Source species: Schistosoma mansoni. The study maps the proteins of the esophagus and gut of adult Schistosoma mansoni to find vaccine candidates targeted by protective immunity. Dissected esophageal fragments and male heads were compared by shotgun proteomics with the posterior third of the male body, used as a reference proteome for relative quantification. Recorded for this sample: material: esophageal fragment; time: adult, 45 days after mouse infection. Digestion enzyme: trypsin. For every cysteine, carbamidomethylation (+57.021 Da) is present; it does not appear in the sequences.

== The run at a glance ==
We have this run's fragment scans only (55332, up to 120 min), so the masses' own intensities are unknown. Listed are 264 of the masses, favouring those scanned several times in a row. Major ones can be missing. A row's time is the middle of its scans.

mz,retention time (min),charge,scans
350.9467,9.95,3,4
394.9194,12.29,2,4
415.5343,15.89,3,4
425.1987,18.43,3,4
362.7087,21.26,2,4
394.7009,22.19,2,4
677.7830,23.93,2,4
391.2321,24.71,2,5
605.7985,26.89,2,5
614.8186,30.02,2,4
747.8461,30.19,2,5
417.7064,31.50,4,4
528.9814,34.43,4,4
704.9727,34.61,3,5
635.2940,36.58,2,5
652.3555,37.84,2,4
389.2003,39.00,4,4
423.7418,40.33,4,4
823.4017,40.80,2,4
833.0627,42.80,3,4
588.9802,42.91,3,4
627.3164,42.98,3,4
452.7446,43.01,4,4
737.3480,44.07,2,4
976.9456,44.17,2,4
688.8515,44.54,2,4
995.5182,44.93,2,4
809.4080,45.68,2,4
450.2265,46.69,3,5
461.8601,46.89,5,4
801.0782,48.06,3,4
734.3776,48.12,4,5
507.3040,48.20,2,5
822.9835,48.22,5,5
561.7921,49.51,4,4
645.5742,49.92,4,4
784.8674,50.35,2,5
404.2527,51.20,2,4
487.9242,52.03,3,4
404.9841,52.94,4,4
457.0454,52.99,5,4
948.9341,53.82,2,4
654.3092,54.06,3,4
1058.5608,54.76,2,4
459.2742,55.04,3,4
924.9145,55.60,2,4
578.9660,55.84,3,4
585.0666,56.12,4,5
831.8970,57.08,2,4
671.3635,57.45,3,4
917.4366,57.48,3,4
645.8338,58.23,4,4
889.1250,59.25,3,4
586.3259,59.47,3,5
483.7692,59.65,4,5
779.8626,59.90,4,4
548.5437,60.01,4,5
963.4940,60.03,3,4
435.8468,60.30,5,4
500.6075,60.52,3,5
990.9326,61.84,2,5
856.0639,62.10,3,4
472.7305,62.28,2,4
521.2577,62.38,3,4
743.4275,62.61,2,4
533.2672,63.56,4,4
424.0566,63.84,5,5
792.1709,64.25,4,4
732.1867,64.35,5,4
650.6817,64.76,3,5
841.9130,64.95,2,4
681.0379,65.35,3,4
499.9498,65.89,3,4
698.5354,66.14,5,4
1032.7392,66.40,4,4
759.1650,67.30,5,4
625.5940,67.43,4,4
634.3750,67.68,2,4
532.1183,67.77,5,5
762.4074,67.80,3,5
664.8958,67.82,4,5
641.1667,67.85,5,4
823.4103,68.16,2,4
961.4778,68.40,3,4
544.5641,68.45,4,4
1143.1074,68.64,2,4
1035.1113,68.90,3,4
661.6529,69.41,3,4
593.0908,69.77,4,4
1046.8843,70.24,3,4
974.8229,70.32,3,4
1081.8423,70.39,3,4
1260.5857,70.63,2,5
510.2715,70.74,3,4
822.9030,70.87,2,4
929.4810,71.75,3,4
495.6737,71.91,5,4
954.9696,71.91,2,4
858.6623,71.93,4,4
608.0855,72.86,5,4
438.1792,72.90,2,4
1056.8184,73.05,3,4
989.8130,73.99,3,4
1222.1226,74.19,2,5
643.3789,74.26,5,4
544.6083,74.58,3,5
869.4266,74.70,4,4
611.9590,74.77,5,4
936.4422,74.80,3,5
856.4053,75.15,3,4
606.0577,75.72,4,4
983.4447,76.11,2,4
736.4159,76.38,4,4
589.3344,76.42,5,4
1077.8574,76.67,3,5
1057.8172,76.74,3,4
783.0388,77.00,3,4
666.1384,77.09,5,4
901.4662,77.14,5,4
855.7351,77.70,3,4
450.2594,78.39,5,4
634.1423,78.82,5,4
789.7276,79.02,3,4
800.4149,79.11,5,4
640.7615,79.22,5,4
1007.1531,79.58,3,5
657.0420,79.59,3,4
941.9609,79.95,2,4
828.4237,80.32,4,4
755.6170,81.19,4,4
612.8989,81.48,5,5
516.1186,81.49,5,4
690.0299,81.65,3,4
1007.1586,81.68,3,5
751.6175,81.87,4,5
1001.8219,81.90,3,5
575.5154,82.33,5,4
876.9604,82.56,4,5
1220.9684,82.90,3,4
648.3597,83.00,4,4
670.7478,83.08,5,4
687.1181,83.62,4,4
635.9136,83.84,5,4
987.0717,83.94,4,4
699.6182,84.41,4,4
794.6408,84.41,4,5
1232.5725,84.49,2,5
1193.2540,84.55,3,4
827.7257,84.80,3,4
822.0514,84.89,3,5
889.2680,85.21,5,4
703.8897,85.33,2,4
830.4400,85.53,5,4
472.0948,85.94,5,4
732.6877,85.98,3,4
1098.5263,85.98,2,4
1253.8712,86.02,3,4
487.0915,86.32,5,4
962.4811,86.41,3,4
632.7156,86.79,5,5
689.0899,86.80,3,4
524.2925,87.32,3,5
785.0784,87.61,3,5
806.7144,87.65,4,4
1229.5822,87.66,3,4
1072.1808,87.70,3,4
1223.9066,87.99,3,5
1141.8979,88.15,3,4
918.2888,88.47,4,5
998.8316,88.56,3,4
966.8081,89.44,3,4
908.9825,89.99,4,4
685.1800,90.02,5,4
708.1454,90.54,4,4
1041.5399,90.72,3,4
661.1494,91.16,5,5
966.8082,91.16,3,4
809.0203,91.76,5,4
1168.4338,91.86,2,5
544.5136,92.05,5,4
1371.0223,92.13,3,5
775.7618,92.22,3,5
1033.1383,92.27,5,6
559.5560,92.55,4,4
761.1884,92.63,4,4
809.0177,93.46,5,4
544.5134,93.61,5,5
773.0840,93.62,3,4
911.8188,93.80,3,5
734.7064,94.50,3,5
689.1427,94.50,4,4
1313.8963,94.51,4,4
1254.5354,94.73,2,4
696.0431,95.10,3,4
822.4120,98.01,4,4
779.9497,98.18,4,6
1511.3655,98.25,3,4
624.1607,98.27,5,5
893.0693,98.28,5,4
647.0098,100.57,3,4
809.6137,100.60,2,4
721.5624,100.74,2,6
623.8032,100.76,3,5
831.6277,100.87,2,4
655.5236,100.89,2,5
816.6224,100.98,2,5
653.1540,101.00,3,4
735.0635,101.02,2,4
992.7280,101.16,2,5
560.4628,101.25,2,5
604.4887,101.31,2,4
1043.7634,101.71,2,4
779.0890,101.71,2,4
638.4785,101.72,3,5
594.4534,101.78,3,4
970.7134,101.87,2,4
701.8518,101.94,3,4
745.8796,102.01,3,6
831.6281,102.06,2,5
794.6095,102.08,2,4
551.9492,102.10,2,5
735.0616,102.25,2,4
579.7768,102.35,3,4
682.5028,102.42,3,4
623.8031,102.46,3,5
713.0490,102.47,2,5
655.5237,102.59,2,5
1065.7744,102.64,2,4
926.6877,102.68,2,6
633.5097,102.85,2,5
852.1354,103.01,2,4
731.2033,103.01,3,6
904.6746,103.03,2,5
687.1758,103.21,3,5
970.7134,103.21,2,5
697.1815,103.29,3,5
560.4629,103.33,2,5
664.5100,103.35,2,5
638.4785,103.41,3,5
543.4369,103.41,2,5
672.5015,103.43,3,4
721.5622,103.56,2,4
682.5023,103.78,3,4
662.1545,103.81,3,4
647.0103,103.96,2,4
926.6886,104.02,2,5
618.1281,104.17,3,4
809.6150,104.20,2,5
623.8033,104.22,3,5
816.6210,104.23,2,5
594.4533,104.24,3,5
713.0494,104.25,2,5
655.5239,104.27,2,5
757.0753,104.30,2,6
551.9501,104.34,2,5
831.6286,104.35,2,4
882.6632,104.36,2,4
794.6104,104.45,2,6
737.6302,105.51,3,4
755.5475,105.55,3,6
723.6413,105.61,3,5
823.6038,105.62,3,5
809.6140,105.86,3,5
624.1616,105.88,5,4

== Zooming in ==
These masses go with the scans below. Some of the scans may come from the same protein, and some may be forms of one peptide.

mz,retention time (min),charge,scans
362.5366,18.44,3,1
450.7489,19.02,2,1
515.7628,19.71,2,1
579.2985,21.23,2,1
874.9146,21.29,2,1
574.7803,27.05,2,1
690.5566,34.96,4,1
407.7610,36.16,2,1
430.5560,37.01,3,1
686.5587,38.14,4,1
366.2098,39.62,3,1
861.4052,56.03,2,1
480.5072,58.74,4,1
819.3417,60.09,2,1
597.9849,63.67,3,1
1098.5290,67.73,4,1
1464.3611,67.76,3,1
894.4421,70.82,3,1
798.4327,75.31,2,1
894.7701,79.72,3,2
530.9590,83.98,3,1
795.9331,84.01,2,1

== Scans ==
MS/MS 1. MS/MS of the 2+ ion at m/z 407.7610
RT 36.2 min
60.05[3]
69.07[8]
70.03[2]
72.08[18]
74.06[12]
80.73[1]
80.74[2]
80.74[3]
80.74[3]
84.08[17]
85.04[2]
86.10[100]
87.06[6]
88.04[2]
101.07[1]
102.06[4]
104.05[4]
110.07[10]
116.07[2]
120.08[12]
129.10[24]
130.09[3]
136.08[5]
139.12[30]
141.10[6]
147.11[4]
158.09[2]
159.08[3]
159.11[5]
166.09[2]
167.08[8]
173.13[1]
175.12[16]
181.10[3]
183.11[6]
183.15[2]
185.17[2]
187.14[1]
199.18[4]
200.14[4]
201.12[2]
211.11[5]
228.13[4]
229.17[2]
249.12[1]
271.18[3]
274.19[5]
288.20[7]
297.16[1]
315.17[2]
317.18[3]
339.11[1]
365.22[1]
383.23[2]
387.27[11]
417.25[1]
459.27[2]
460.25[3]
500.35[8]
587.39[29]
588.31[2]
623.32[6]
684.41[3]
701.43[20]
Ranking: {"INSLVIR": 0.85, "INSIVLR": 0.15}
These differ only by I and L, which have the same mass.
From: Peptidase A1 domain-containing protein (A0A5K4FAW6)
Matched peaks for the leading candidate:
60.05[3] imm S
69.07[8] ?
70.03[2] ?
72.08[18] imm V
74.06[12] ?
80.73[1] ?
80.74[2] ?
80.74[3] ?
80.74[3] ?
84.08[17] ?
85.04[2] ?
86.10[100] imm L/I
87.06[6] imm N
88.04[2] ?
101.07[1] ?
102.06[4] ?
104.05[4] ?
110.07[10] ?
116.07[2] ?
120.08[12] ?
129.10[24] ?
130.09[3] ?
136.08[5] ?
139.12[30] ?
141.10[6] ?
147.11[4] ?
158.09[2] y1-NH3
159.08[3] ?
159.11[5] ?
166.09[2] ?
167.08[8] ?
173.13[1] int(SL-CO)
175.12[16] y1
181.10[3] ?
183.11[6] int(SL-H2O)
183.15[2] ?
185.17[2] ?
187.14[1] ?
199.18[4] ?
200.14[4] a2
201.12[2] int(SL)
211.11[5] b2-NH3
228.13[4] b2
229.17[2] ?
249.12[1] ?
271.18[3] y2-NH3
274.19[5] ?
288.20[7] y2
297.16[1] b3-H2O
315.17[2] b3
317.18[3] ?
339.11[1] ?
365.22[1] ?
383.23[2] ?
387.27[11] y3
417.25[1] ?
459.27[2] ?
460.25[3] ?
500.35[8] y4
587.39[29] y5
588.31[2] ?
623.32[6] ?
684.41[3] y6-NH3
701.43[20] y6

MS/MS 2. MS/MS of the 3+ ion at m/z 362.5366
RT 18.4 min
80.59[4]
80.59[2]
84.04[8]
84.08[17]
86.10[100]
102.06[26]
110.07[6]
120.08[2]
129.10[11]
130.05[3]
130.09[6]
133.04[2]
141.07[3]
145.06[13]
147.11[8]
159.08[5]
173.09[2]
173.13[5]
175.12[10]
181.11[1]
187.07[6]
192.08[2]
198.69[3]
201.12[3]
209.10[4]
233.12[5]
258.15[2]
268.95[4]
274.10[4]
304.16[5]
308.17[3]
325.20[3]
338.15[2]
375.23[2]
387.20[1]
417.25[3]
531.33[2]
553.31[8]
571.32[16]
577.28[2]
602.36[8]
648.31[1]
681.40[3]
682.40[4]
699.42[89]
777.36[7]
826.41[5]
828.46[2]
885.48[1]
Ranking: {"ISGEPARVEK": 0.99}
From: Putative far upstream (Fuse) binding protein (G4VQS9)
Matched peaks:
80.59[4] ?
80.59[2] ?
84.04[8] imm E-H2O
84.08[17] imm K-NH3
86.10[100] imm L/I
102.06[26] imm E
110.07[6] ?
120.08[2] ?
129.10[11] y1-H2O
130.05[3] ?
130.09[6] y1-NH3
133.04[2] ?
141.07[3] ?
145.06[13] int(SG)
147.11[8] y1
159.08[5] int(GE-CO)
173.09[2] ?
173.13[5] a2
175.12[10] ?
181.11[1] ?
187.07[6] int(GE)
192.08[2] ?
198.69[3] ?
201.12[3] b2
209.10[4] ?
233.12[5] ?
258.15[2] b3
268.95[4] ?
274.10[4] int(SGE)
304.16[5] ?
308.17[3] ?
325.20[3] int(PAR)
338.15[2] ?
375.23[2] y3
387.20[1] ?
417.25[3] ?
531.33[2] y4
553.31[8] int(PARVE)
571.32[16] ?
577.28[2] ?
602.36[8] y5
648.31[1] ?
681.40[3] y6-H2O
682.40[4] y6-NH3
699.42[89] y6
777.36[7] ?
826.41[5] ?
828.46[2] y7
885.48[1] y8

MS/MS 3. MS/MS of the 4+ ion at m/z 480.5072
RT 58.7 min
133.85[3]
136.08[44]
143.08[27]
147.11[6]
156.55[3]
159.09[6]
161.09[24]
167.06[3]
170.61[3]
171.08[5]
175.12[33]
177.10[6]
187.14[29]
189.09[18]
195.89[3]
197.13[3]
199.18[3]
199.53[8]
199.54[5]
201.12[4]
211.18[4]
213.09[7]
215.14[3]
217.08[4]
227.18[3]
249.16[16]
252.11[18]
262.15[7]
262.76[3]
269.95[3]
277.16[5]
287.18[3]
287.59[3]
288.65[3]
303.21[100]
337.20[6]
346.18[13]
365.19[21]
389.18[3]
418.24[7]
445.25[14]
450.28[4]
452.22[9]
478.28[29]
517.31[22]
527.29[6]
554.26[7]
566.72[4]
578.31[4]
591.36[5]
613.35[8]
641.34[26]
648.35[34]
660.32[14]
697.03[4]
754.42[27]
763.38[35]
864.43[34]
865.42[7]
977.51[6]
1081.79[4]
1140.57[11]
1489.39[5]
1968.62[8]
Ranking: {"STIGGHLLYLTDMVDKR": 0.99}
From: Tr-type G domain-containing protein (G4V5Z8)
Matched peaks:
133.85[3] ?
136.08[44] imm Y
143.08[27] ?
147.11[6] ?
156.55[3] ?
159.09[6] ?
161.09[24] a2
167.06[3] ?
170.61[3] ?
171.08[5] b2-H2O
175.12[33] y1
177.10[6] ?
187.14[29] int(TI-CO)
189.09[18] b2
195.89[3] ?
197.13[3] int(TI-H2O)
199.18[3] int(LL-CO)
199.53[8] ?
199.54[5] ?
201.12[4] ?
211.18[4] ?
213.09[7] ?
215.14[3] int(TI)
217.08[4] int(TD)
227.18[3] int(LL)
249.16[16] int(LY-CO)
252.11[18] int(GGH)
262.15[7] ?
262.76[3] ?
269.95[3] ?
277.16[5] int(LY)
287.18[3] ?
287.59[3] ?
288.65[3] ?
303.21[100] y2
337.20[6] ?
346.18[13] ?
365.19[21] int(IGGH)
389.18[3] ?
418.24[7] y3
445.25[14] ?
450.28[4] ?
452.22[9] ?
478.28[29] ?
517.31[22] y4
527.29[6] ?
554.26[7] ?
566.72[4] ?
578.31[4] ?
591.36[5] ?
613.35[8] ?
641.34[26] ?
648.35[34] y5
660.32[14] ?
697.03[4] ?
754.42[27] ?
763.38[35] y6
864.43[34] y7
865.42[7] ?
977.51[6] y8
1081.79[4] ?
1140.57[11] y9
1489.39[5] ?
1968.62[8] ?

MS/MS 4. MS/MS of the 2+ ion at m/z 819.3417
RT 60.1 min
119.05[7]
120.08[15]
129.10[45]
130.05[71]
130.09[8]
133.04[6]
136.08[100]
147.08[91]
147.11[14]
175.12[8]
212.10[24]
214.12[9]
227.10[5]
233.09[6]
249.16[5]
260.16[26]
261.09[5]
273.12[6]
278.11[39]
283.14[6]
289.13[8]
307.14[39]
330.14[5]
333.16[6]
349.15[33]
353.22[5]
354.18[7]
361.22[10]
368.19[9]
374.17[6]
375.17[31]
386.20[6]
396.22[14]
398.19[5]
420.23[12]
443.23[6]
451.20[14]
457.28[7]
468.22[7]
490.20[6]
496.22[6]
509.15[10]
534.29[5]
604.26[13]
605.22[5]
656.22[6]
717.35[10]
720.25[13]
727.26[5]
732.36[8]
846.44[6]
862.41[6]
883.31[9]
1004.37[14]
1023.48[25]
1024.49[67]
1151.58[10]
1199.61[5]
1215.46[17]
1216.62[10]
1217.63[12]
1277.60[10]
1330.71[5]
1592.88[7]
Ranking: {"YNAFYDDDPNYIQ": 0.99}
From: Neuropeptide-Like Protein (G4VFZ4)
Matched peaks:
119.05[7] ?
120.08[15] imm F
129.10[45] ?
130.05[71] y1-NH3
130.09[8] ?
133.04[6] ?
136.08[100] imm Y
147.08[91] y1
147.11[14] ?
175.12[8] ?
212.10[24] int(PN)
214.12[9] ?
227.10[5] ?
233.09[6] ?
249.16[5] ?
260.16[26] y2
261.09[5] b2-NH3
273.12[6] ?
278.11[39] b2
283.14[6] ?
289.13[8] ?
307.14[39] ?
330.14[5] ?
333.16[6] int(NAF)
349.15[33] b3
353.22[5] ?
354.18[7] ?
361.22[10] ?
368.19[9] ?
374.17[6] ?
375.17[31] int(PNY)
386.20[6] ?
396.22[14] ?
398.19[5] ?
420.23[12] ?
443.23[6] ?
451.20[14] ?
457.28[7] ?
468.22[7] a4
490.20[6] int(DPNY)
496.22[6] b4
509.15[10] int(YDDD)
534.29[5] ?
604.26[13] ?
605.22[5] ?
656.22[6] ?
717.35[10] ?
720.25[13] ?
727.26[5] ?
732.36[8] ?
846.44[6] ?
862.41[6] ?
883.31[9] ?
1004.37[14] b8
1023.48[25] ?
1024.49[67] ?
1151.58[10] ?
1199.61[5] ?
1215.46[17] b10
1216.62[10] ?
1217.63[12] ?
1277.60[10] ?
1330.71[5] ?
1592.88[7] ?

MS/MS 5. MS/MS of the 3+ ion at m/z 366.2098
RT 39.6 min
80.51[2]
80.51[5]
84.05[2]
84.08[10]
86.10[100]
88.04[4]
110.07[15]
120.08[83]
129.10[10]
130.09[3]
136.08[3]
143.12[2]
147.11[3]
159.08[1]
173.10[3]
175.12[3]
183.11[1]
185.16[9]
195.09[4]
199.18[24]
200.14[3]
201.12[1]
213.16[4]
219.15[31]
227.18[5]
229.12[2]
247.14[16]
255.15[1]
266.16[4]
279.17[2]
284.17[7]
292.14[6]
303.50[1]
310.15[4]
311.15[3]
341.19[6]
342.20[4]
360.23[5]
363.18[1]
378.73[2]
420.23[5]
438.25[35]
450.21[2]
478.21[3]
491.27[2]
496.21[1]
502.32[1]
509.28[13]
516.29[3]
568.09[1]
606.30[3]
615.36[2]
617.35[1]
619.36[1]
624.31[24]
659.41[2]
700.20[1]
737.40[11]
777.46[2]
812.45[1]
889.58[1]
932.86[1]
Ranking: {"FVLIDAPGHK": 0.99}
From: Tr-type G domain-containing protein (G4V5Z8)
Matched peaks:
80.51[2] ?
80.51[5] ?
84.05[2] ?
84.08[10] imm K-NH3
86.10[100] imm L/I
88.04[4] imm D
110.07[15] imm H
120.08[83] imm F
129.10[10] y1-H2O
130.09[3] y1-NH3
136.08[3] ?
143.12[2] ?
147.11[3] y1
159.08[1] ?
173.10[3] ?
175.12[3] ?
183.11[1] ?
185.16[9] int(VL-CO)
195.09[4] int(GH)
199.18[24] int(LI-CO)
200.14[3] ?
201.12[1] int(ID-CO)
213.16[4] int(VL)
219.15[31] a2
227.18[5] int(LI)
229.12[2] int(ID)
247.14[16] b2
255.15[1] y5 2+
266.16[4] y2-H2O
279.17[2] ?
284.17[7] y2
292.14[6] int(PGH)
303.50[1] ?
310.15[4] ?
311.15[3] ?
341.19[6] y3
342.20[4] int(LID)
360.23[5] b3
363.18[1] int(APGH)
378.73[2] ?
420.23[5] y4-H2O
438.25[35] y4
450.21[2] ?
478.21[3] ?
491.27[2] ?
496.21[1] ?
502.32[1] ?
509.28[13] y5
516.29[3] ?
568.09[1] ?
606.30[3] y6-H2O
615.36[2] ?
617.35[1] ?
619.36[1] ?
624.31[24] y6
659.41[2] ?
700.20[1] ?
737.40[11] y7
777.46[2] ?
812.45[1] ?
889.58[1] ?
932.86[1] ?

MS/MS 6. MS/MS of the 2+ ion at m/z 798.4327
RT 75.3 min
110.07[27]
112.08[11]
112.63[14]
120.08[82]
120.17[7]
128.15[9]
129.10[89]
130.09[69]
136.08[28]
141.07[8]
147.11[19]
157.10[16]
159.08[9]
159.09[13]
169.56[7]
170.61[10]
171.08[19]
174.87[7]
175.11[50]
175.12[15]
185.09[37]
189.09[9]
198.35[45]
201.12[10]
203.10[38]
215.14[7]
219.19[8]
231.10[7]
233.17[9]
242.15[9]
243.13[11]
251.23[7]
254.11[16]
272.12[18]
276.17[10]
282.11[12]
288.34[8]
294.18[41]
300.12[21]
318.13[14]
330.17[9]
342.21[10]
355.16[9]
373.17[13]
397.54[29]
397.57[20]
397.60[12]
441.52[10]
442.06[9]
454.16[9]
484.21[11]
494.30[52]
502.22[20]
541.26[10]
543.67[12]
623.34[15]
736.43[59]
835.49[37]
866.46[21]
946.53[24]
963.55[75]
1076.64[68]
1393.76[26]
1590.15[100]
Ranking: {"TTSTEIQVIESIFK": 0.99}
From: Eukaryotic translation initiation factor 6 (EIF6, A0A3Q0KV00)
Matched peaks:
110.07[27] ?
112.08[11] ?
112.63[14] ?
120.08[82] imm F
120.17[7] ?
128.15[9] ?
129.10[89] y1-H2O
130.09[69] y1-NH3
136.08[28] ?
141.07[8] ?
147.11[19] y1
157.10[16] ?
159.08[9] ?
159.09[13] ?
169.56[7] ?
170.61[10] ?
171.08[19] int(TS-H2O)
174.87[7] ?
175.11[50] a2
175.12[15] ?
185.09[37] b2-H2O
189.09[9] int(TS)
198.35[45] ?
201.12[10] int(SI)
203.10[38] b2
215.14[7] int(EI-CO)
219.19[8] ?
231.10[7] int(TE)
233.17[9] ?
242.15[9] int(IQ)
243.13[11] int(EI)
251.23[7] ?
254.11[16] ?
272.12[18] b3-H2O
276.17[10] y2-H2O
282.11[12] ?
288.34[8] ?
294.18[41] y2
300.12[21] int(STE-H2O)
318.13[14] int(STE)
330.17[9] int(IES)
342.21[10] ?
355.16[9] ?
373.17[13] b4-H2O
397.54[29] ?
397.57[20] ?
397.60[12] ?
441.52[10] ?
442.06[9] ?
454.16[9] ?
484.21[11] ?
494.30[52] y4
502.22[20] b5-H2O
541.26[10] ?
543.67[12] ?
623.34[15] y5
736.43[59] y6
835.49[37] y7
866.46[21] ?
946.53[24] y8-NH3
963.55[75] y8
1076.64[68] y9
1393.76[26] y12
1590.15[100] ?

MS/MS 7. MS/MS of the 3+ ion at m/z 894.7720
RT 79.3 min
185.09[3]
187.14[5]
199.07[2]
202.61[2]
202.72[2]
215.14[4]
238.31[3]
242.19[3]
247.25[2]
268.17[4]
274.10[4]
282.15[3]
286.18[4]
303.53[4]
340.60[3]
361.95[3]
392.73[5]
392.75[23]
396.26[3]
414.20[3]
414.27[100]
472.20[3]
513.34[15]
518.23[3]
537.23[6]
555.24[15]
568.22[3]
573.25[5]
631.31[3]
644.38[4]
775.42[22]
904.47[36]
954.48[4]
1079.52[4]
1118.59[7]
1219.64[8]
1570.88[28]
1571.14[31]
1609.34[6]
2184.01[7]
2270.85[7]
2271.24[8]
Ranking: {"N(+0.98)GTPTTPAYNSTGSITTIEMMVPGLK": 0.85, "anything else": 0.15}
From: Putative far upstream (Fuse) binding protein (G4VQS9)
Matched peaks:
185.09[3] ?
187.14[5] int(IT-CO)
199.07[2] ?
202.61[2] ?
202.72[2] ?
215.14[4] int(IT)
238.31[3] ?
242.19[3] y2-H2O
247.25[2] ?
268.17[4] int(PGL)
274.10[4] b3
282.15[3] ?
286.18[4] ?
303.53[4] ?
340.60[3] ?
361.95[3] ?
392.73[5] ?
392.75[23] ?
396.26[3] y4-H2O
414.20[3] ?
414.27[100] y4
472.20[3] b5
513.34[15] y5
518.23[3] ?
537.23[6] ?
555.24[15] b6-H2O
568.22[3] ?
573.25[5] b6
631.31[3] int(PTTPAY)
644.38[4] y6
775.42[22] y7
904.47[36] y8
954.48[4] ?
1079.52[4] ?
1118.59[7] y10
1219.64[8] y11
1570.88[28] ?
1571.14[31] ?
1609.34[6] ?
2184.01[7] ?
2270.85[7] ?
2271.24[8] ?

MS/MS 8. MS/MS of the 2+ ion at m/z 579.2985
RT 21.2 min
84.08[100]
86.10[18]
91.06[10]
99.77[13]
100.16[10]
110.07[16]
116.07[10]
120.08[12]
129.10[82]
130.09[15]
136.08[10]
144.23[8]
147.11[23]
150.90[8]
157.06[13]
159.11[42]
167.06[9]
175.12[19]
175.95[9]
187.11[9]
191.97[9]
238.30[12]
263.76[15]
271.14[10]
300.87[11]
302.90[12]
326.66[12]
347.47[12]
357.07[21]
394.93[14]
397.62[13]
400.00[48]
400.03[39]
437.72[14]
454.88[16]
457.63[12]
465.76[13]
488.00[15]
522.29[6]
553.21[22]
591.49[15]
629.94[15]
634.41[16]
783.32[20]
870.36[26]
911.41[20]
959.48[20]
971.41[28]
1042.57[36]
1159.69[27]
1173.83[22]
Ranking: none found

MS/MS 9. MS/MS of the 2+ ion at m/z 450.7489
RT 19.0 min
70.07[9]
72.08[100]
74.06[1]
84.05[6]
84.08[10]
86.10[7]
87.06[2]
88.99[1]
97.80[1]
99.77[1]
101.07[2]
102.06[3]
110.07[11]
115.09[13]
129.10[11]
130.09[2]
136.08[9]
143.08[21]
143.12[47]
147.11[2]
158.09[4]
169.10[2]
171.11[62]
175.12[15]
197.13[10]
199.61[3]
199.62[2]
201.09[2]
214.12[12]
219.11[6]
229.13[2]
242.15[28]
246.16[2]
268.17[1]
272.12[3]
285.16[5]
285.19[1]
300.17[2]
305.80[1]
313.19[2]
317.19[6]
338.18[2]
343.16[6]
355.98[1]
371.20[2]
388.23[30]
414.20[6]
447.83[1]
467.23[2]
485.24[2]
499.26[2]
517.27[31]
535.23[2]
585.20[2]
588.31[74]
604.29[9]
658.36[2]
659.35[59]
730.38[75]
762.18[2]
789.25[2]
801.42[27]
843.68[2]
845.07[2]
Ranking: {"VAAAAEAAAR": 0.99}
From: Putative far upstream (Fuse) binding protein (G4VQS9)
Matched peaks:
70.07[9] ?
72.08[100] imm V
74.06[1] ?
84.05[6] imm E-H2O
84.08[10] ?
86.10[7] ?
87.06[2] ?
88.99[1] ?
97.80[1] ?
99.77[1] ?
101.07[2] ?
102.06[3] imm E
110.07[11] ?
115.09[13] int(AA-CO)
129.10[11] ?
130.09[2] ?
136.08[9] ?
143.08[21] int(AA)
143.12[47] a2
147.11[2] ?
158.09[4] y1-NH3
169.10[2] ?
171.11[62] b2
175.12[15] y1
197.13[10] ?
199.61[3] ?
199.62[2] ?
201.09[2] int(AE)
214.12[12] int(AAA)
219.11[6] ?
229.13[2] y2-NH3
242.15[28] b3
246.16[2] y2
268.17[1] ?
272.12[3] int(AAE)
285.16[5] int(AAAA)
285.19[1] a4
300.17[2] y3-NH3
305.80[1] ?
313.19[2] b4
317.19[6] y3
338.18[2] ?
343.16[6] int(AAAE)
355.98[1] ?
371.20[2] y4-NH3
388.23[30] y4
414.20[6] ?
447.83[1] ?
467.23[2] ?
485.24[2] ?
499.26[2] y5-H2O
517.27[31] y5
535.23[2] ?
585.20[2] ?
588.31[74] y6
604.29[9] ?
658.36[2] ?
659.35[59] y7
730.38[75] y8
762.18[2] ?
789.25[2] ?
801.42[27] y9
843.68[2] ?
845.07[2] ?

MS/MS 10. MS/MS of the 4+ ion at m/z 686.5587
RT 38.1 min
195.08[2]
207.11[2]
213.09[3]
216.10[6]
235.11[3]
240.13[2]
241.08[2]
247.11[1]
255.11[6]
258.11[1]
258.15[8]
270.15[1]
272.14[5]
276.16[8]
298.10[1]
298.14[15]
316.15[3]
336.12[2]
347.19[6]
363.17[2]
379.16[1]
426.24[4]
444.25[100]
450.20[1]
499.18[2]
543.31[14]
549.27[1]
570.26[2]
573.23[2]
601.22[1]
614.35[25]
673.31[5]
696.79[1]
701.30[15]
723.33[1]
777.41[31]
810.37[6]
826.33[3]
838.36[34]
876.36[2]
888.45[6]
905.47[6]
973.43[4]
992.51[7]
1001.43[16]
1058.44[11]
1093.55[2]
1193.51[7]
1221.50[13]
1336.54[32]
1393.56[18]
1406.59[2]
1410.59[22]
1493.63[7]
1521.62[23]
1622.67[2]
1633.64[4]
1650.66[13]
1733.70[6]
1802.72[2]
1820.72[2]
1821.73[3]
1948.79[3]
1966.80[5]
Ranking: {"DRPGGSMHYGYDGQETSQYAVPAEK": 0.99}
From: Putative far upstream (Fuse) binding protein (G4VQS9)
Matched peaks:
195.08[2] ?
207.11[2] int(YA-CO)
213.09[3] ?
216.10[6] int(SQ)
235.11[3] int(YA)
240.13[2] ?
241.08[2] ?
247.11[1] ?
255.11[6] b2-NH3
258.11[1] int(QE)
258.15[8] y2-H2O
270.15[1] ?
272.14[5] b2
276.16[8] y2
298.10[1] ?
298.14[15] int(PAE)
316.15[3] ?
336.12[2] int(GYD)
347.19[6] y3
363.17[2] int(QYA)
379.16[1] int(SQY)
426.24[4] y4-H2O
444.25[100] y4
450.20[1] int(SQYA)
499.18[2] int(YGYD)
543.31[14] y5
549.27[1] ?
570.26[2] b6
573.23[2] ?
601.22[1] ?
614.35[25] y6
673.31[5] a7
696.79[1] ?
701.30[15] b7
723.33[1] ?
777.41[31] y7
810.37[6] a8
826.33[3] ?
838.36[34] b8
876.36[2] b16 2+
888.45[6] y8-NH3
905.47[6] y8
973.43[4] a9
992.51[7] y9
1001.43[16] b9
1058.44[11] b10
1093.55[2] y10
1193.51[7] a11
1221.50[13] b11
1336.54[32] b12
1393.56[18] b13
1406.59[2] ?
1410.59[22] ?
1493.63[7] a14
1521.62[23] b14
1622.67[2] a15
1633.64[4] b15-NH3
1650.66[13] b15
1733.70[6] b16-H2O
1802.72[2] ?
1820.72[2] b17-H2O
1821.73[3] b17-NH3
1948.79[3] b18-H2O
1966.80[5] b18

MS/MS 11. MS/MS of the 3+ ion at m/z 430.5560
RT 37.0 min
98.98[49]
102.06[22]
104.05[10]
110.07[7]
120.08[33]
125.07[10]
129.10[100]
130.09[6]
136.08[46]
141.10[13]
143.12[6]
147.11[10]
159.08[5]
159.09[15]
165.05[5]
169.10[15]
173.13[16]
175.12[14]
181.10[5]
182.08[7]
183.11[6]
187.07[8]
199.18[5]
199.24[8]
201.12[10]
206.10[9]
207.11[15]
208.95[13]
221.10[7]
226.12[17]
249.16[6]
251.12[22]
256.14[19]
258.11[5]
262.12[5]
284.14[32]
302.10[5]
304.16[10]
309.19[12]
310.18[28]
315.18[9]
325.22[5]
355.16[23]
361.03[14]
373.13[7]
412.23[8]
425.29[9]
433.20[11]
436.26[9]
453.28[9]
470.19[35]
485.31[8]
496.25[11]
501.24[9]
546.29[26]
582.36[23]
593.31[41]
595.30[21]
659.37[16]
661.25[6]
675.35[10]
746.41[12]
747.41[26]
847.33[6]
Ranking: {"KVPAGEDPWKY": 0.99}
From: Uncharacterized protein (A0AA82N862)
Matched peaks:
98.98[49] ?
102.06[22] imm E
104.05[10] ?
110.07[7] ?
120.08[33] ?
125.07[10] ?
129.10[100] ?
130.09[6] ?
136.08[46] imm Y
141.10[13] ?
143.12[6] ?
147.11[10] ?
159.08[5] ?
159.09[15] imm W
165.05[5] ?
169.10[15] ?
173.13[16] ?
175.12[14] ?
181.10[5] ?
182.08[7] y1
183.11[6] ?
187.07[8] ?
199.18[5] ?
199.24[8] ?
201.12[10] ?
206.10[9] ?
207.11[15] ?
208.95[13] ?
221.10[7] ?
226.12[17] ?
249.16[6] ?
251.12[22] ?
256.14[19] ?
258.11[5] ?
262.12[5] ?
284.14[32] ?
302.10[5] ?
304.16[10] ?
309.19[12] ?
310.18[28] y2
315.18[9] ?
325.22[5] b3
355.16[23] ?
361.03[14] ?
373.13[7] ?
412.23[8] ?
425.29[9] a5
433.20[11] ?
436.26[9] b5-NH3
453.28[9] b5
470.19[35] ?
485.31[8] ?
496.25[11] y3
501.24[9] ?
546.29[26] ?
582.36[23] ?
593.31[41] y4
595.30[21] ?
659.37[16] ?
661.25[6] ?
675.35[10] ?
746.41[12] ?
747.41[26] ?
847.33[6] ?
Another precursor seems to contribute: LSIIEER [z=2] - y1 175.12, b2 201.12, y2 304.16, y3 433.20, y4 546.29, y5 659.37, y6 746.41

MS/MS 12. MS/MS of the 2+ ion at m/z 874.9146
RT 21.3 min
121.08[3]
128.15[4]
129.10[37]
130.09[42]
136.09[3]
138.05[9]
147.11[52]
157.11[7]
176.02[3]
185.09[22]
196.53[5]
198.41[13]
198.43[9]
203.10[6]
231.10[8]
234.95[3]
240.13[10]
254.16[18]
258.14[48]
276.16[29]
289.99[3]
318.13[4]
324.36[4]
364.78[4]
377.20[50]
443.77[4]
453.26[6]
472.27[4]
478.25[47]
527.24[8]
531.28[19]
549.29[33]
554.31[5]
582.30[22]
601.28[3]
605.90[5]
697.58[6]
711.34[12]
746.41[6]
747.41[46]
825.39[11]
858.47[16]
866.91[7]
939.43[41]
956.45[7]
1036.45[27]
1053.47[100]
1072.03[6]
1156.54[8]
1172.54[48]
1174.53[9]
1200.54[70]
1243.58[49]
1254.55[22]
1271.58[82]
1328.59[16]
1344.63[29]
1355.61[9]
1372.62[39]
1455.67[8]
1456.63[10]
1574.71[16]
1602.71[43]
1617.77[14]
Ranking: {"RPAQEENNNFATTEK": 0.99}
From: Putative far upstream (Fuse) binding protein (G4VQS9)
Matched peaks:
121.08[3] ?
128.15[4] ?
129.10[37] y1-H2O
130.09[42] y1-NH3
136.09[3] ?
138.05[9] ?
147.11[52] y1
157.11[7] ?
176.02[3] ?
185.09[22] int(TT-H2O)
196.53[5] ?
198.41[13] ?
198.43[9] ?
203.10[6] int(TT)
231.10[8] int(TE)
234.95[3] ?
240.13[10] ?
254.16[18] b2
258.14[48] y2-H2O
276.16[29] y2
289.99[3] ?
318.13[4] ?
324.36[4] ?
364.78[4] ?
377.20[50] y3
443.77[4] ?
453.26[6] b4
472.27[4] ?
478.25[47] y4
527.24[8] b9 2+
531.28[19] y5-H2O
549.29[33] y5
554.31[5] ?
582.30[22] b5
601.28[3] ?
605.90[5] ?
697.58[6] ?
711.34[12] b6
746.41[6] ?
747.41[46] ?
825.39[11] b7
858.47[16] ?
866.91[7] ?
939.43[41] b8
956.45[7] ?
1036.45[27] b9-NH3
1053.47[100] b9
1072.03[6] ?
1156.54[8] ?
1172.54[48] a10
1174.53[9] ?
1200.54[70] b10
1243.58[49] a11
1254.55[22] b11-NH3
1271.58[82] b11
1328.59[16] ?
1344.63[29] a12
1355.61[9] b12-NH3
1372.62[39] b12
1455.67[8] b13-H2O
1456.63[10] b13-NH3
1574.71[16] y14-H2O
1602.71[43] b14
1617.77[14] ?

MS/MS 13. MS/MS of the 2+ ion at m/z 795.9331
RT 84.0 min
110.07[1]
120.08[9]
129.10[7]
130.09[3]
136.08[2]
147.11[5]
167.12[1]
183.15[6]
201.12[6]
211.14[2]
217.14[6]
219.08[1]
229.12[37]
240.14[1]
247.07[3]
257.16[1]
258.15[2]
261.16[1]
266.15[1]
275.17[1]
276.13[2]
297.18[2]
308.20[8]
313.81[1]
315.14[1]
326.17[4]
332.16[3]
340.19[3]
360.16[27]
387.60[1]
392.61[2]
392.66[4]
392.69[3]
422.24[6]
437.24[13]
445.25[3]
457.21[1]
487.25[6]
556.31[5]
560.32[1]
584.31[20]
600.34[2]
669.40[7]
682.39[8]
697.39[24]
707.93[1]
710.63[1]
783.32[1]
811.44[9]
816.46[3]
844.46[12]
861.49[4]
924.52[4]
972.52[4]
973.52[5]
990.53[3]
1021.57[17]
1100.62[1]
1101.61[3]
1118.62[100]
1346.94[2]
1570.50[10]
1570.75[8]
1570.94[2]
Ranking: {"IDMLPPIEFIFQK": 0.99}
From: Peptidase A1 domain-containing protein (A0A5K4FAW6)
Matched peaks:
110.07[1] ?
120.08[9] imm F
129.10[7] y1-H2O
130.09[3] y1-NH3
136.08[2] ?
147.11[5] y1
167.12[1] ?
183.15[6] int(LP-CO)
201.12[6] a2
211.14[2] int(LP)
217.14[6] ?
219.08[1] int(DM-CO)
229.12[37] b2
240.14[1] ?
247.07[3] int(DM)
257.16[1] y2-H2O
258.15[2] y2-NH3
261.16[1] int(FI)
266.15[1] ?
275.17[1] y2
276.13[2] int(FQ)
297.18[2] ?
308.20[8] int(LPP)
313.81[1] ?
315.14[1] ?
326.17[4] ?
332.16[3] a3
340.19[3] int(PIE)
360.16[27] b3
387.60[1] ?
392.61[2] ?
392.66[4] ?
392.69[3] ?
422.24[6] y3
437.24[13] int(PPIE)
445.25[3] ?
457.21[1] int(DMLP)
487.25[6] int(PIEF)
556.31[5] ?
560.32[1] ?
584.31[20] int(PPIEF)
600.34[2] int(PIEFI)
669.40[7] ?
682.39[8] y5
697.39[24] int(PPIEFI)
707.93[1] ?
710.63[1] ?
783.32[1] ?
811.44[9] y6
816.46[3] ?
844.46[12] ?
861.49[4] ?
924.52[4] y7
972.52[4] ?
973.52[5] ?
990.53[3] ?
1021.57[17] y8
1100.62[1] y9-H2O
1101.61[3] ?
1118.62[100] y9
1346.94[2] ?
1570.50[10] ?
1570.75[8] ?
1570.94[2] ?

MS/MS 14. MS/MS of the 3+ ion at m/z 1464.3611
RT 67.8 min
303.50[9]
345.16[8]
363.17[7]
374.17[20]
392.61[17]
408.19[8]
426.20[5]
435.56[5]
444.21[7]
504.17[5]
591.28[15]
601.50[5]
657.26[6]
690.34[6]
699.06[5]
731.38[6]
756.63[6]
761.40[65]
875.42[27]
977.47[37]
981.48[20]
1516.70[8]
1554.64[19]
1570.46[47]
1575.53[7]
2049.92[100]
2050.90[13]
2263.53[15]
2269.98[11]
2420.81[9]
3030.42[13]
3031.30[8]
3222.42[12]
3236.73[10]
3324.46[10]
Ranking: {"FSQLDVNAPEFIPGQPFYYKPEGVISCNTDSEPSTETVK": 0.60, "anything else": 0.40}
From: Tr-type G domain-containing protein (G4V5Z8), if the peptide is right
Matched peaks:
303.50[9] ?
345.16[8] b3-H2O
363.17[7] b3
374.17[20] int(PEF)
392.61[17] ?
408.19[8] int(PFY)
426.20[5] ?
435.56[5] ?
444.21[7] int(SQLD)
504.17[5] ?
591.28[15] b5
601.50[5] ?
657.26[6] ?
690.34[6] b6
699.06[5] ?
731.38[6] ?
756.63[6] ?
761.40[65] y7
875.42[27] b8
977.47[37] y9
981.48[20] ?
1516.70[8] ?
1554.64[19] y14
1570.46[47] ?
1575.53[7] ?
2049.92[100] y19
2050.90[13] ?
2263.53[15] ?
2269.98[11] ?
2420.81[9] ?
3030.42[13] y27
3031.30[8] ?
3222.42[12] ?
3236.73[10] ?
3324.46[10] ?

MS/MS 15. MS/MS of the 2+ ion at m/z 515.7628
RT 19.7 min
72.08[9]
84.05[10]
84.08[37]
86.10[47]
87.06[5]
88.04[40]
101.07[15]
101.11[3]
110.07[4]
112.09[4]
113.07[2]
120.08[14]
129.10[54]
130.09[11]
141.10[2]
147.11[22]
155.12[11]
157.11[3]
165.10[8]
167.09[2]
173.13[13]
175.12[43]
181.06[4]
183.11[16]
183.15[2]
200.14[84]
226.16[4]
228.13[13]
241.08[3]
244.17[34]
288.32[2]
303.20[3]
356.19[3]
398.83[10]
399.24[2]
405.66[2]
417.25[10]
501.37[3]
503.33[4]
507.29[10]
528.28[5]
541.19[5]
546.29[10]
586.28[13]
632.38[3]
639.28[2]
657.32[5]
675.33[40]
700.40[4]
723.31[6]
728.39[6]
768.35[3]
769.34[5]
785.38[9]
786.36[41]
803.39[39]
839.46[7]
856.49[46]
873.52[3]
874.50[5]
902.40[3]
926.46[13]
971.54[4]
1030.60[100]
Ranking: {"NLQEENGVK": 0.99}
From: Putative far upstream (Fuse) binding protein (G4VQS9)
Matched peaks:
72.08[9] imm V
84.05[10] imm E-H2O
84.08[37] imm K-NH3
86.10[47] imm L/I
87.06[5] a1
88.04[40] ?
101.07[15] imm Q
101.11[3] imm K
110.07[4] ?
112.09[4] ?
113.07[2] ?
120.08[14] ?
129.10[54] y1-H2O
130.09[11] y1-NH3
141.10[2] ?
147.11[22] y1
155.12[11] ?
157.11[3] ?
165.10[8] ?
167.09[2] ?
173.13[13] ?
175.12[43] ?
181.06[4] ?
183.11[16] ?
183.15[2] ?
200.14[84] a2
226.16[4] ?
228.13[13] b2
241.08[3] ?
244.17[34] ?
288.32[2] ?
303.20[3] y3
356.19[3] b3
398.83[10] ?
399.24[2] ?
405.66[2] ?
417.25[10] y4
501.37[3] ?
503.33[4] ?
507.29[10] ?
528.28[5] y5-H2O
541.19[5] ?
546.29[10] y5
586.28[13] ?
632.38[3] ?
639.28[2] ?
657.32[5] y6-H2O
675.33[40] y6
700.40[4] ?
723.31[6] ?
728.39[6] ?
768.35[3] ?
769.34[5] ?
785.38[9] y7-H2O
786.36[41] y7-NH3
803.39[39] y7
839.46[7] ?
856.49[46] ?
873.52[3] ?
874.50[5] ?
902.40[3] ?
926.46[13] ?
971.54[4] ?
1030.60[100] ?
Another precursor seems to contribute: RLEESLKR [z=2] - y1 175.12, b3 399.24, y4 503.33, y5 632.38, b6 728.39, b7 856.49, y7 874.50

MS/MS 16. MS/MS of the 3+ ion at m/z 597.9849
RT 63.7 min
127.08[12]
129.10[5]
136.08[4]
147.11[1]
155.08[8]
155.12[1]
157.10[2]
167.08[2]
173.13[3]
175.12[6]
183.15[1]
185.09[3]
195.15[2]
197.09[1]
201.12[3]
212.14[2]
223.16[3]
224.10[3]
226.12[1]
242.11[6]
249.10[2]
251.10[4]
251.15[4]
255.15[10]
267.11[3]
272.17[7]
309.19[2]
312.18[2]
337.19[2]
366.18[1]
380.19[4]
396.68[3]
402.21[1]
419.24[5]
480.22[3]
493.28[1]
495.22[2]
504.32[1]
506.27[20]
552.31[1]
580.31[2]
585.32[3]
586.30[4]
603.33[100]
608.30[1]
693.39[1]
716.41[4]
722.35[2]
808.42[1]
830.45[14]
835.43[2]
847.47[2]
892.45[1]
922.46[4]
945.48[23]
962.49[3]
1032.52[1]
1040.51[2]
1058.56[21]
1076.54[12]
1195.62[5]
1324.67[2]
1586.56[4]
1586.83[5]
Ranking: {"GPSLLEHLDNLPSFPR": 0.99}
From: Tr-type G domain-containing protein (G4V5Z8)
Matched peaks:
127.08[12] a2
129.10[5] ?
136.08[4] ?
147.11[1] ?
155.08[8] b2
155.12[1] ?
157.10[2] int(PS-CO)
167.08[2] int(PS-H2O)
173.13[3] int(SL-CO)
175.12[6] y1
183.15[1] ?
185.09[3] int(PS)
195.15[2] ?
197.09[1] ?
201.12[3] int(SL)
212.14[2] ?
223.16[3] int(HL-CO)
224.10[3] b3-H2O
226.12[1] ?
242.11[6] b3
249.10[2] int(EH-H2O)
251.10[4] ?
251.15[4] int(HL)
255.15[10] y2-NH3
267.11[3] int(EH)
272.17[7] y2
309.19[2] ?
312.18[2] ?
337.19[2] b4-H2O
366.18[1] int(HLD)
380.19[4] int(LEH)
396.68[3] ?
402.21[1] y3-NH3
419.24[5] y3
480.22[3] int(HLDN)
493.28[1] int(LLEH)
495.22[2] int(EHLD)
504.32[1] ?
506.27[20] y4
552.31[1] ?
580.31[2] ?
585.32[3] y5-H2O
586.30[4] y5-NH3
603.33[100] y5
608.30[1] ?
693.39[1] ?
716.41[4] y6
722.35[2] ?
808.42[1] ?
830.45[14] y7
835.43[2] ?
847.47[2] b8
892.45[1] ?
922.46[4] ?
945.48[23] y8
962.49[3] b9
1032.52[1] ?
1040.51[2] ?
1058.56[21] y9
1076.54[12] b10
1195.62[5] y10
1324.67[2] y11
1586.56[4] ?
1586.83[5] ?

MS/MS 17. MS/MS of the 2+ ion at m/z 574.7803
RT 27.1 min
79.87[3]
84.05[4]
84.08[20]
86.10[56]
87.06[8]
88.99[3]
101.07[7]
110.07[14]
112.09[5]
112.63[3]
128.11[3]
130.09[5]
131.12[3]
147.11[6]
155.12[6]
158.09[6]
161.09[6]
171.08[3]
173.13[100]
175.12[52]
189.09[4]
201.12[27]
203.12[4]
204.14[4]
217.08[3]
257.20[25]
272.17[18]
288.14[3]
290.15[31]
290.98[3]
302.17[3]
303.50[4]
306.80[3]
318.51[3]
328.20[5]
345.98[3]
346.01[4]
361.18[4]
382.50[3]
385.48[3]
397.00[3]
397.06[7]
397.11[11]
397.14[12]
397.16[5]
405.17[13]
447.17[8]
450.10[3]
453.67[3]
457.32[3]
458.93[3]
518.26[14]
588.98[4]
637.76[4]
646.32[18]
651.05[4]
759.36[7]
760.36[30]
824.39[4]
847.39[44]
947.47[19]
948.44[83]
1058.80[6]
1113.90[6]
Ranking: {"SLTSNQIDDR": 0.99}
From: ANK_REP_REGION domain-containing protein (A0A3Q0KTA7)
Matched peaks:
79.87[3] ?
84.05[4] imm Q-NH3
84.08[20] ?
86.10[56] imm L/I
87.06[8] imm N
88.99[3] ?
101.07[7] imm Q
110.07[14] ?
112.09[5] imm R-NH3
112.63[3] ?
128.11[3] ?
130.09[5] ?
131.12[3] ?
147.11[6] ?
155.12[6] ?
158.09[6] y1-NH3
161.09[6] int(TS-CO)
171.08[3] int(TS-H2O)
173.13[100] a2
175.12[52] y1
189.09[4] int(TS)
201.12[27] b2
203.12[4] ?
204.14[4] ?
217.08[3] ?
257.20[25] ?
272.17[18] ?
288.14[3] ?
290.15[31] y2
290.98[3] ?
302.17[3] b3
303.50[4] ?
306.80[3] ?
318.51[3] ?
328.20[5] ?
345.98[3] ?
346.01[4] ?
361.18[4] ?
382.50[3] ?
385.48[3] ?
397.00[3] ?
397.06[7] ?
397.11[11] ?
397.14[12] ?
397.16[5] ?
405.17[13] y3
447.17[8] ?
450.10[3] ?
453.67[3] ?
457.32[3] ?
458.93[3] ?
518.26[14] y4
588.98[4] ?
637.76[4] ?
646.32[18] y5
651.05[4] ?
759.36[7] ?
760.36[30] y6
824.39[4] ?
847.39[44] y7
947.47[19] ?
948.44[83] y8
1058.80[6] ?
1113.90[6] ?

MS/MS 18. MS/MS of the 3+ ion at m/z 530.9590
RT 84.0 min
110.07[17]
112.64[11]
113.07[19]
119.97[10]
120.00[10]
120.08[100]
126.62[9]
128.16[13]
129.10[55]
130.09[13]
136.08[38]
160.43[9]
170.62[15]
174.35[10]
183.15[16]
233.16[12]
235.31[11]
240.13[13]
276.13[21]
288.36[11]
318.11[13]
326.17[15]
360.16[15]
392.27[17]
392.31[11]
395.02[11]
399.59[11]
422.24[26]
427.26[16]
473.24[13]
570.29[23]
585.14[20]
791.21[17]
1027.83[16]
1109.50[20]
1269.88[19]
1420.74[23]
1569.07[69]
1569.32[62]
Ranking: {"IDMLPPIEFIFQK": 0.90}
From: Peptidase A1 domain-containing protein (A0A5K4FAW6)
Matched peaks:
110.07[17] ?
112.64[11] ?
113.07[19] ?
119.97[10] ?
120.00[10] ?
120.08[100] imm F
126.62[9] ?
128.16[13] ?
129.10[55] y1-H2O
130.09[13] y1-NH3
136.08[38] ?
160.43[9] ?
170.62[15] ?
174.35[10] ?
183.15[16] ?
233.16[12] ?
235.31[11] ?
240.13[13] ?
276.13[21] ?
288.36[11] ?
318.11[13] ?
326.17[15] ?
360.16[15] b3
392.27[17] ?
392.31[11] ?
395.02[11] ?
399.59[11] ?
422.24[26] y3
427.26[16] ?
473.24[13] b4
570.29[23] b5
585.14[20] ?
791.21[17] ?
1027.83[16] ?
1109.50[20] ?
1269.88[19] ?
1420.74[23] ?
1569.07[69] ?
1569.32[62] ?

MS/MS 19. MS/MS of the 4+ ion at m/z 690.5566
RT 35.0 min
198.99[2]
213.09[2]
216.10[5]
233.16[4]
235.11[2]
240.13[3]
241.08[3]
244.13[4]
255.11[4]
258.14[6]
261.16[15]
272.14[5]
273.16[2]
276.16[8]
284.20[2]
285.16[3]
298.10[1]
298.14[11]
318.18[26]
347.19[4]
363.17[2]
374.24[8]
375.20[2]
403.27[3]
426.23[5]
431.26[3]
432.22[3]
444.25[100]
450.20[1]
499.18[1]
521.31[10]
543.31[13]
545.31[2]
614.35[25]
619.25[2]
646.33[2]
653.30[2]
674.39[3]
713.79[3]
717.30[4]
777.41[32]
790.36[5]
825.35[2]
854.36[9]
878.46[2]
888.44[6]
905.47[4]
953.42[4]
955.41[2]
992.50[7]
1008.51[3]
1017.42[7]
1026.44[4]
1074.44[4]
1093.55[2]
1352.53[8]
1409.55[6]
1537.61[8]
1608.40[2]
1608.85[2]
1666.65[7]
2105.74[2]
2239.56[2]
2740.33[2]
Compared with scan 10, the neutral mass is about 15.99 Da heavier. The peaks in common include that scan's y3, y4, y5, y6, y7, y8, y9 and y10. Moved by the same mass: scan 10's b7 to 717.30, b8 to 854.36, b9 to 1017.42, b10 to 1074.44, b12 to 1352.53.
Ranking: {"DRPGGSM(+15.99)HYGYDGQETSQYAVPAEK": 0.99}
From: Putative far upstream (Fuse) binding protein (G4VQS9)
Matched peaks:
198.99[2] ?
213.09[2] ?
216.10[5] int(SQ)
233.16[4] ?
235.11[2] int(YA)
240.13[3] ?
241.08[3] ?
244.13[4] ?
255.11[4] b2-NH3
258.14[6] y2-H2O
261.16[15] ?
272.14[5] b2
273.16[2] ?
276.16[8] y2
284.20[2] ?
285.16[3] ?
298.10[1] ?
298.14[11] int(PAE)
318.18[26] ?
347.19[4] y3
363.17[2] int(QYA)
374.24[8] ?
375.20[2] ?
403.27[3] ?
426.23[5] y4-H2O
431.26[3] ?
432.22[3] ?
444.25[100] y4
450.20[1] int(SQYA)
499.18[1] int(YGYD)
521.31[10] ?
543.31[13] y5
545.31[2] ?
614.35[25] y6
619.25[2] b11 2+
646.33[2] ?
653.30[2] b7-CH4SO
674.39[3] ?
713.79[3] ?
717.30[4] b7
777.41[32] y7
790.36[5] b8-CH4SO
825.35[2] ?
854.36[9] b8
878.46[2] ?
888.44[6] y8-NH3
905.47[4] y8
953.42[4] y17 2+
955.41[2] ?
992.50[7] y9
1008.51[3] ?
1017.42[7] b9
1026.44[4] ?
1074.44[4] b10
1093.55[2] y10
1352.53[8] b12
1409.55[6] b13
1537.61[8] b14
1608.40[2] ?
1608.85[2] ?
1666.65[7] b15
2105.74[2] ?
2239.56[2] ?
2740.33[2] ?

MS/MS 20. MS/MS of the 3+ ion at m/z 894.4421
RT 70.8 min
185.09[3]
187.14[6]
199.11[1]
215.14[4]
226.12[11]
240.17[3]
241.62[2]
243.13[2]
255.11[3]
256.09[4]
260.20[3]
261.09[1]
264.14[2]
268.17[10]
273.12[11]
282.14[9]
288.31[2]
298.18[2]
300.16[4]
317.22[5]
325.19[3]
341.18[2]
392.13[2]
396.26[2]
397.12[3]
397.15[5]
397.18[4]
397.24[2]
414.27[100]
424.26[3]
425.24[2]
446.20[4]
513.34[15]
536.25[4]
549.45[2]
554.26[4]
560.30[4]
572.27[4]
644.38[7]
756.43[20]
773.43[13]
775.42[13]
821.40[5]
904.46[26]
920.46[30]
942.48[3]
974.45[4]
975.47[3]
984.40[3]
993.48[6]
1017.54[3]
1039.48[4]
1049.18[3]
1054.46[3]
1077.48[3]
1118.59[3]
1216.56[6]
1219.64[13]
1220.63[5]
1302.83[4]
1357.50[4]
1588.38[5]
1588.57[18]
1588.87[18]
Against scan 7, this peptide measures about 0.99 Da lighter. The peaks in common include that scan's y4, y5, y6, y7, y8 and y11. Shifted by that mass: scan 7's b3 to 273.12, b6 to 572.27.
Ranking: {"NGTPTTPAYNSTGSITTIEMMVPGLK": 0.90}
From: Putative far upstream (Fuse) binding protein (G4VQS9)
Matched peaks:
185.09[3] ?
187.14[6] int(IT-CO)
199.11[1] int(TP)
215.14[4] int(IT)
226.12[11] ?
240.17[3] ?
241.62[2] ?
243.13[2] int(IE)
255.11[3] b3-H2O
256.09[4] b3-NH3
260.20[3] y2
261.09[1] int(EM)
264.14[2] ?
268.17[10] int(PGL)
273.12[11] b3
282.14[9] int(TPT-H2O)
288.31[2] ?
298.18[2] ?
300.16[4] int(TPT)
317.22[5] y3
325.19[3] ?
341.18[2] ?
392.13[2] int(EMM)
396.26[2] y4-H2O
397.12[3] ?
397.15[5] ?
397.18[4] ?
397.24[2] ?
414.27[100] y4
424.26[3] ?
425.24[2] ?
446.20[4] int(PAYN)
513.34[15] y5
536.25[4] ?
549.45[2] ?
554.26[4] b6-H2O
560.30[4] ?
572.27[4] b6
644.38[7] y6
756.43[20] ?
773.43[13] ?
775.42[13] y7
821.40[5] ?
904.46[26] y8
920.46[30] ?
942.48[3] ?
974.45[4] ?
975.47[3] ?
984.40[3] ?
993.48[6] ?
1017.54[3] y9
1039.48[4] ?
1049.18[3] ?
1054.46[3] ?
1077.48[3] ?
1118.59[3] ?
1216.56[6] ?
1219.64[13] y11
1220.63[5] ?
1302.83[4] ?
1357.50[4] ?
1588.38[5] ?
1588.57[18] ?
1588.87[18] ?

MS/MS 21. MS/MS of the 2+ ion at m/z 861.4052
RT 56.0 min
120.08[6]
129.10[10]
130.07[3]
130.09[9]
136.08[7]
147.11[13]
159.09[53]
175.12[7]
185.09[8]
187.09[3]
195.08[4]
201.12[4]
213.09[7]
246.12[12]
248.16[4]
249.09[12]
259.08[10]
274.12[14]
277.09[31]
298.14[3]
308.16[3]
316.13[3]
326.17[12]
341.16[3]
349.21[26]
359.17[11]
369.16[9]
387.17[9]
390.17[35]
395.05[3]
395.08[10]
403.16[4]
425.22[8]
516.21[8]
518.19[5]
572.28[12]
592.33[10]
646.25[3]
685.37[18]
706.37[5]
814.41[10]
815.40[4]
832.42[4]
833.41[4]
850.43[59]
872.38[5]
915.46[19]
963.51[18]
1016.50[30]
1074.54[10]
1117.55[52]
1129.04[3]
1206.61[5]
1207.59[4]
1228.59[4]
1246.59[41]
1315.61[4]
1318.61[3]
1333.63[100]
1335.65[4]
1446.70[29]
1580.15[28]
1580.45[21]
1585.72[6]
Ranking: {"(+42.01)-ASWEDQLGSNGSVTTK": 0.99}
From: Tr-type G domain-containing protein (G4V5Z8)
Matched peaks:
120.08[6] ?
129.10[10] y1-H2O
130.07[3] ?
130.09[9] y1-NH3
136.08[7] ?
147.11[13] y1
159.09[53] imm W
175.12[7] ?
185.09[8] ?
187.09[3] ?
195.08[4] ?
201.12[4] ?
213.09[7] ?
246.12[12] ?
248.16[4] y2
249.09[12] ?
259.08[10] ?
274.12[14] ?
277.09[31] ?
298.14[3] ?
308.16[3] ?
316.13[3] ?
326.17[12] ?
341.16[3] ?
349.21[26] y3
359.17[11] a3
369.16[9] b3-H2O
387.17[9] b3
390.17[35] ?
395.05[3] ?
395.08[10] ?
403.16[4] int(SWE)
425.22[8] ?
516.21[8] b4
518.19[5] int(SWED)
572.28[12] ?
592.33[10] y6
646.25[3] ?
685.37[18] ?
706.37[5] y7
814.41[10] ?
815.40[4] ?
832.42[4] y9-H2O
833.41[4] y9-NH3
850.43[59] y9
872.38[5] b7
915.46[19] ?
963.51[18] y10
1016.50[30] ?
1074.54[10] y11-NH3
1117.55[52] ?
1129.04[3] ?
1206.61[5] y12
1207.59[4] ?
1228.59[4] ?
1246.59[41] ?
1315.61[4] ?
1318.61[3] y13-NH3
1333.63[100] ?
1335.65[4] y13
1446.70[29] ?
1580.15[28] ?
1580.45[21] ?
1585.72[6] ?

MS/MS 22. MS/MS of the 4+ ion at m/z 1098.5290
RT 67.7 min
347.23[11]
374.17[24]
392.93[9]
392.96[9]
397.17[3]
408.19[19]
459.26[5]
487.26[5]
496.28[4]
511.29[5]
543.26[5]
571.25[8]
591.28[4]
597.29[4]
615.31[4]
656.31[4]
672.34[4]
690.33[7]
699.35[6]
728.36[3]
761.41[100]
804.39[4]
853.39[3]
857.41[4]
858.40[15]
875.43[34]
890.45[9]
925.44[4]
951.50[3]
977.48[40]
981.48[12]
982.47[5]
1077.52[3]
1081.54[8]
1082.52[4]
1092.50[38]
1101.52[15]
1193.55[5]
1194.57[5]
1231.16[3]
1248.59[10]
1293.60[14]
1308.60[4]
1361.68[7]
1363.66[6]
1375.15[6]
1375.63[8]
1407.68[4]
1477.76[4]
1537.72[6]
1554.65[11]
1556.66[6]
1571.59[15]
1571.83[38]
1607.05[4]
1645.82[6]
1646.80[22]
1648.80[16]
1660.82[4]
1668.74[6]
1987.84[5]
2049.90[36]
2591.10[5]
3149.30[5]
Ranking: {"FSQLDVNAPEFIPGQPFYYKPEGVISCNTDSEPSTETVK": 0.90}
From: Tr-type G domain-containing protein (G4V5Z8)
Matched peaks:
347.23[11] y3
374.17[24] int(PEF)
392.93[9] ?
392.96[9] ?
397.17[3] ?
408.19[19] int(PFY)
459.26[5] ?
487.26[5] int(PEFI)
496.28[4] int(PEGVI)
511.29[5] ?
543.26[5] ?
571.25[8] int(PFYY)
591.28[4] b5
597.29[4] y11 2+
615.31[4] ?
656.31[4] ?
672.34[4] b6-H2O
690.33[7] ?
699.35[6] int(PFYYK)
728.36[3] ?
761.41[100] y7
804.39[4] b7
853.39[3] ?
857.41[4] b8-H2O
858.40[15] b8-NH3
875.43[34] b8
890.45[9] y8
925.44[4] ?
951.50[3] ?
977.48[40] y9
981.48[12] ?
982.47[5] ?
1077.52[3] ?
1081.54[8] ?
1082.52[4] ?
1092.50[38] y10
1101.52[15] b10
1193.55[5] y11
1194.57[5] ?
1231.16[3] ?
1248.59[10] b11
1293.60[14] ?
1308.60[4] ?
1361.68[7] b12
1363.66[6] ?
1375.15[6] ?
1375.63[8] ?
1407.68[4] ?
1477.76[4] ?
1537.72[6] ?
1554.65[11] y14
1556.66[6] ?
1571.59[15] ?
1571.83[38] ?
1607.05[4] ?
1645.82[6] ?
1646.80[22] ?
1648.80[16] ?
1660.82[4] ?
1668.74[6] ?
1987.84[5] ?
2049.90[36] y19
2591.10[5] ?
3149.30[5] ?

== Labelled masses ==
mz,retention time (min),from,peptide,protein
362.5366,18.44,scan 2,ISGEPARVEK,Putative far upstream (Fuse) binding protein (G4VQS9)
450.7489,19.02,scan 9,VAAAAEAAAR,Putative far upstream (Fuse) binding protein (G4VQS9)
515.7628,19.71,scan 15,NLQEENGVK,Putative far upstream (Fuse) binding protein (G4VQS9)
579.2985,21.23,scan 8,unknown,-
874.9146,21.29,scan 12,RPAQEENNNFATTEK,Putative far upstream (Fuse) binding protein (G4VQS9)
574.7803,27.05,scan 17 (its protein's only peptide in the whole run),SLTSNQIDDR,ANK_REP_REGION domain-containing protein (A0A3Q0KTA7) (rests on one peptide)
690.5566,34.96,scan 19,DRPGGSM(+15.99)HYGYDGQETSQYAVPAEK,Putative far upstream (Fuse) binding protein (G4VQS9)
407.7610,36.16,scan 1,INSLVIR,Peptidase A1 domain-containing protein (A0A5K4FAW6)
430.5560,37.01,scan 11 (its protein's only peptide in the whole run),KVPAGEDPWKY,Uncharacterized protein (A0AA82N862) (rests on one peptide)
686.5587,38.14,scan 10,DRPGGSMHYGYDGQETSQYAVPAEK,Putative far upstream (Fuse) binding protein (G4VQS9)
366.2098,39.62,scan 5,FVLIDAPGHK,Tr-type G domain-containing protein (G4V5Z8)
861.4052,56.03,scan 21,(+42.01)-ASWEDQLGSNGSVTTK,Tr-type G domain-containing protein (G4V5Z8)
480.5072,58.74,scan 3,STIGGHLLYLTDMVDKR,Tr-type G domain-containing protein (G4V5Z8)
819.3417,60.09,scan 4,YNAFYDDDPNYIQ,Neuropeptide-Like Protein (G4VFZ4)
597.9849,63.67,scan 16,GPSLLEHLDNLPSFPR,Tr-type G domain-containing protein (G4V5Z8)
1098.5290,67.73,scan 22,FSQLDVNAPEFIPGQPFYYKPEGVISCNTDSEPSTETVK,Tr-type G domain-containing protein (G4V5Z8)
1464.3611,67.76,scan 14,FSQLDVNAPEFIPGQPFYYKPEGVISCNTDSEPSTETVK (uncertain),"Tr-type G domain-containing protein (G4V5Z8), if the peptide is right"
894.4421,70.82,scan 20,NGTPTTPAYNSTGSITTIEMMVPGLK,Putative far upstream (Fuse) binding protein (G4VQS9)
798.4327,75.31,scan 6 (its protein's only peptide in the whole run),TTSTEIQVIESIFK,EIF6 (rests on one peptide)
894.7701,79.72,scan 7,N(+0.98)GTPTTPAYNSTGSITTIEMMVPGLK,Putative far upstream (Fuse) binding protein (G4VQS9)
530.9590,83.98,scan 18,IDMLPPIEFIFQK,Peptidase A1 domain-containing protein (A0A5K4FAW6)
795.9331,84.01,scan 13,IDMLPPIEFIFQK,Peptidase A1 domain-containing protein (A0A5K4FAW6)

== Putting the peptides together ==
- Scans 1, 13 and 18: 2 peptides of Peptidase A1 domain-containing protein (A0A5K4FAW6). These scans cover residues 40-46 and 201-213 of its 244 residues.
- Scans 2, 7, 9, 10, 12, 15, 19 and 20: 6 peptides of Putative far upstream (Fuse) binding protein (G4VQS9). These scans cover residues 40-54, 62-71, 170-195, 209-217, 236-245 and 258-282 of its 530 residues.
- Scans 3, 5, 16, 21 and 22: 5 peptides of Tr-type G domain-containing protein (G4V5Z8). These scans cover residues 2-56, 102-118, 168-177 and 297-312 of its 517 residues. Scan 14 may belong here too.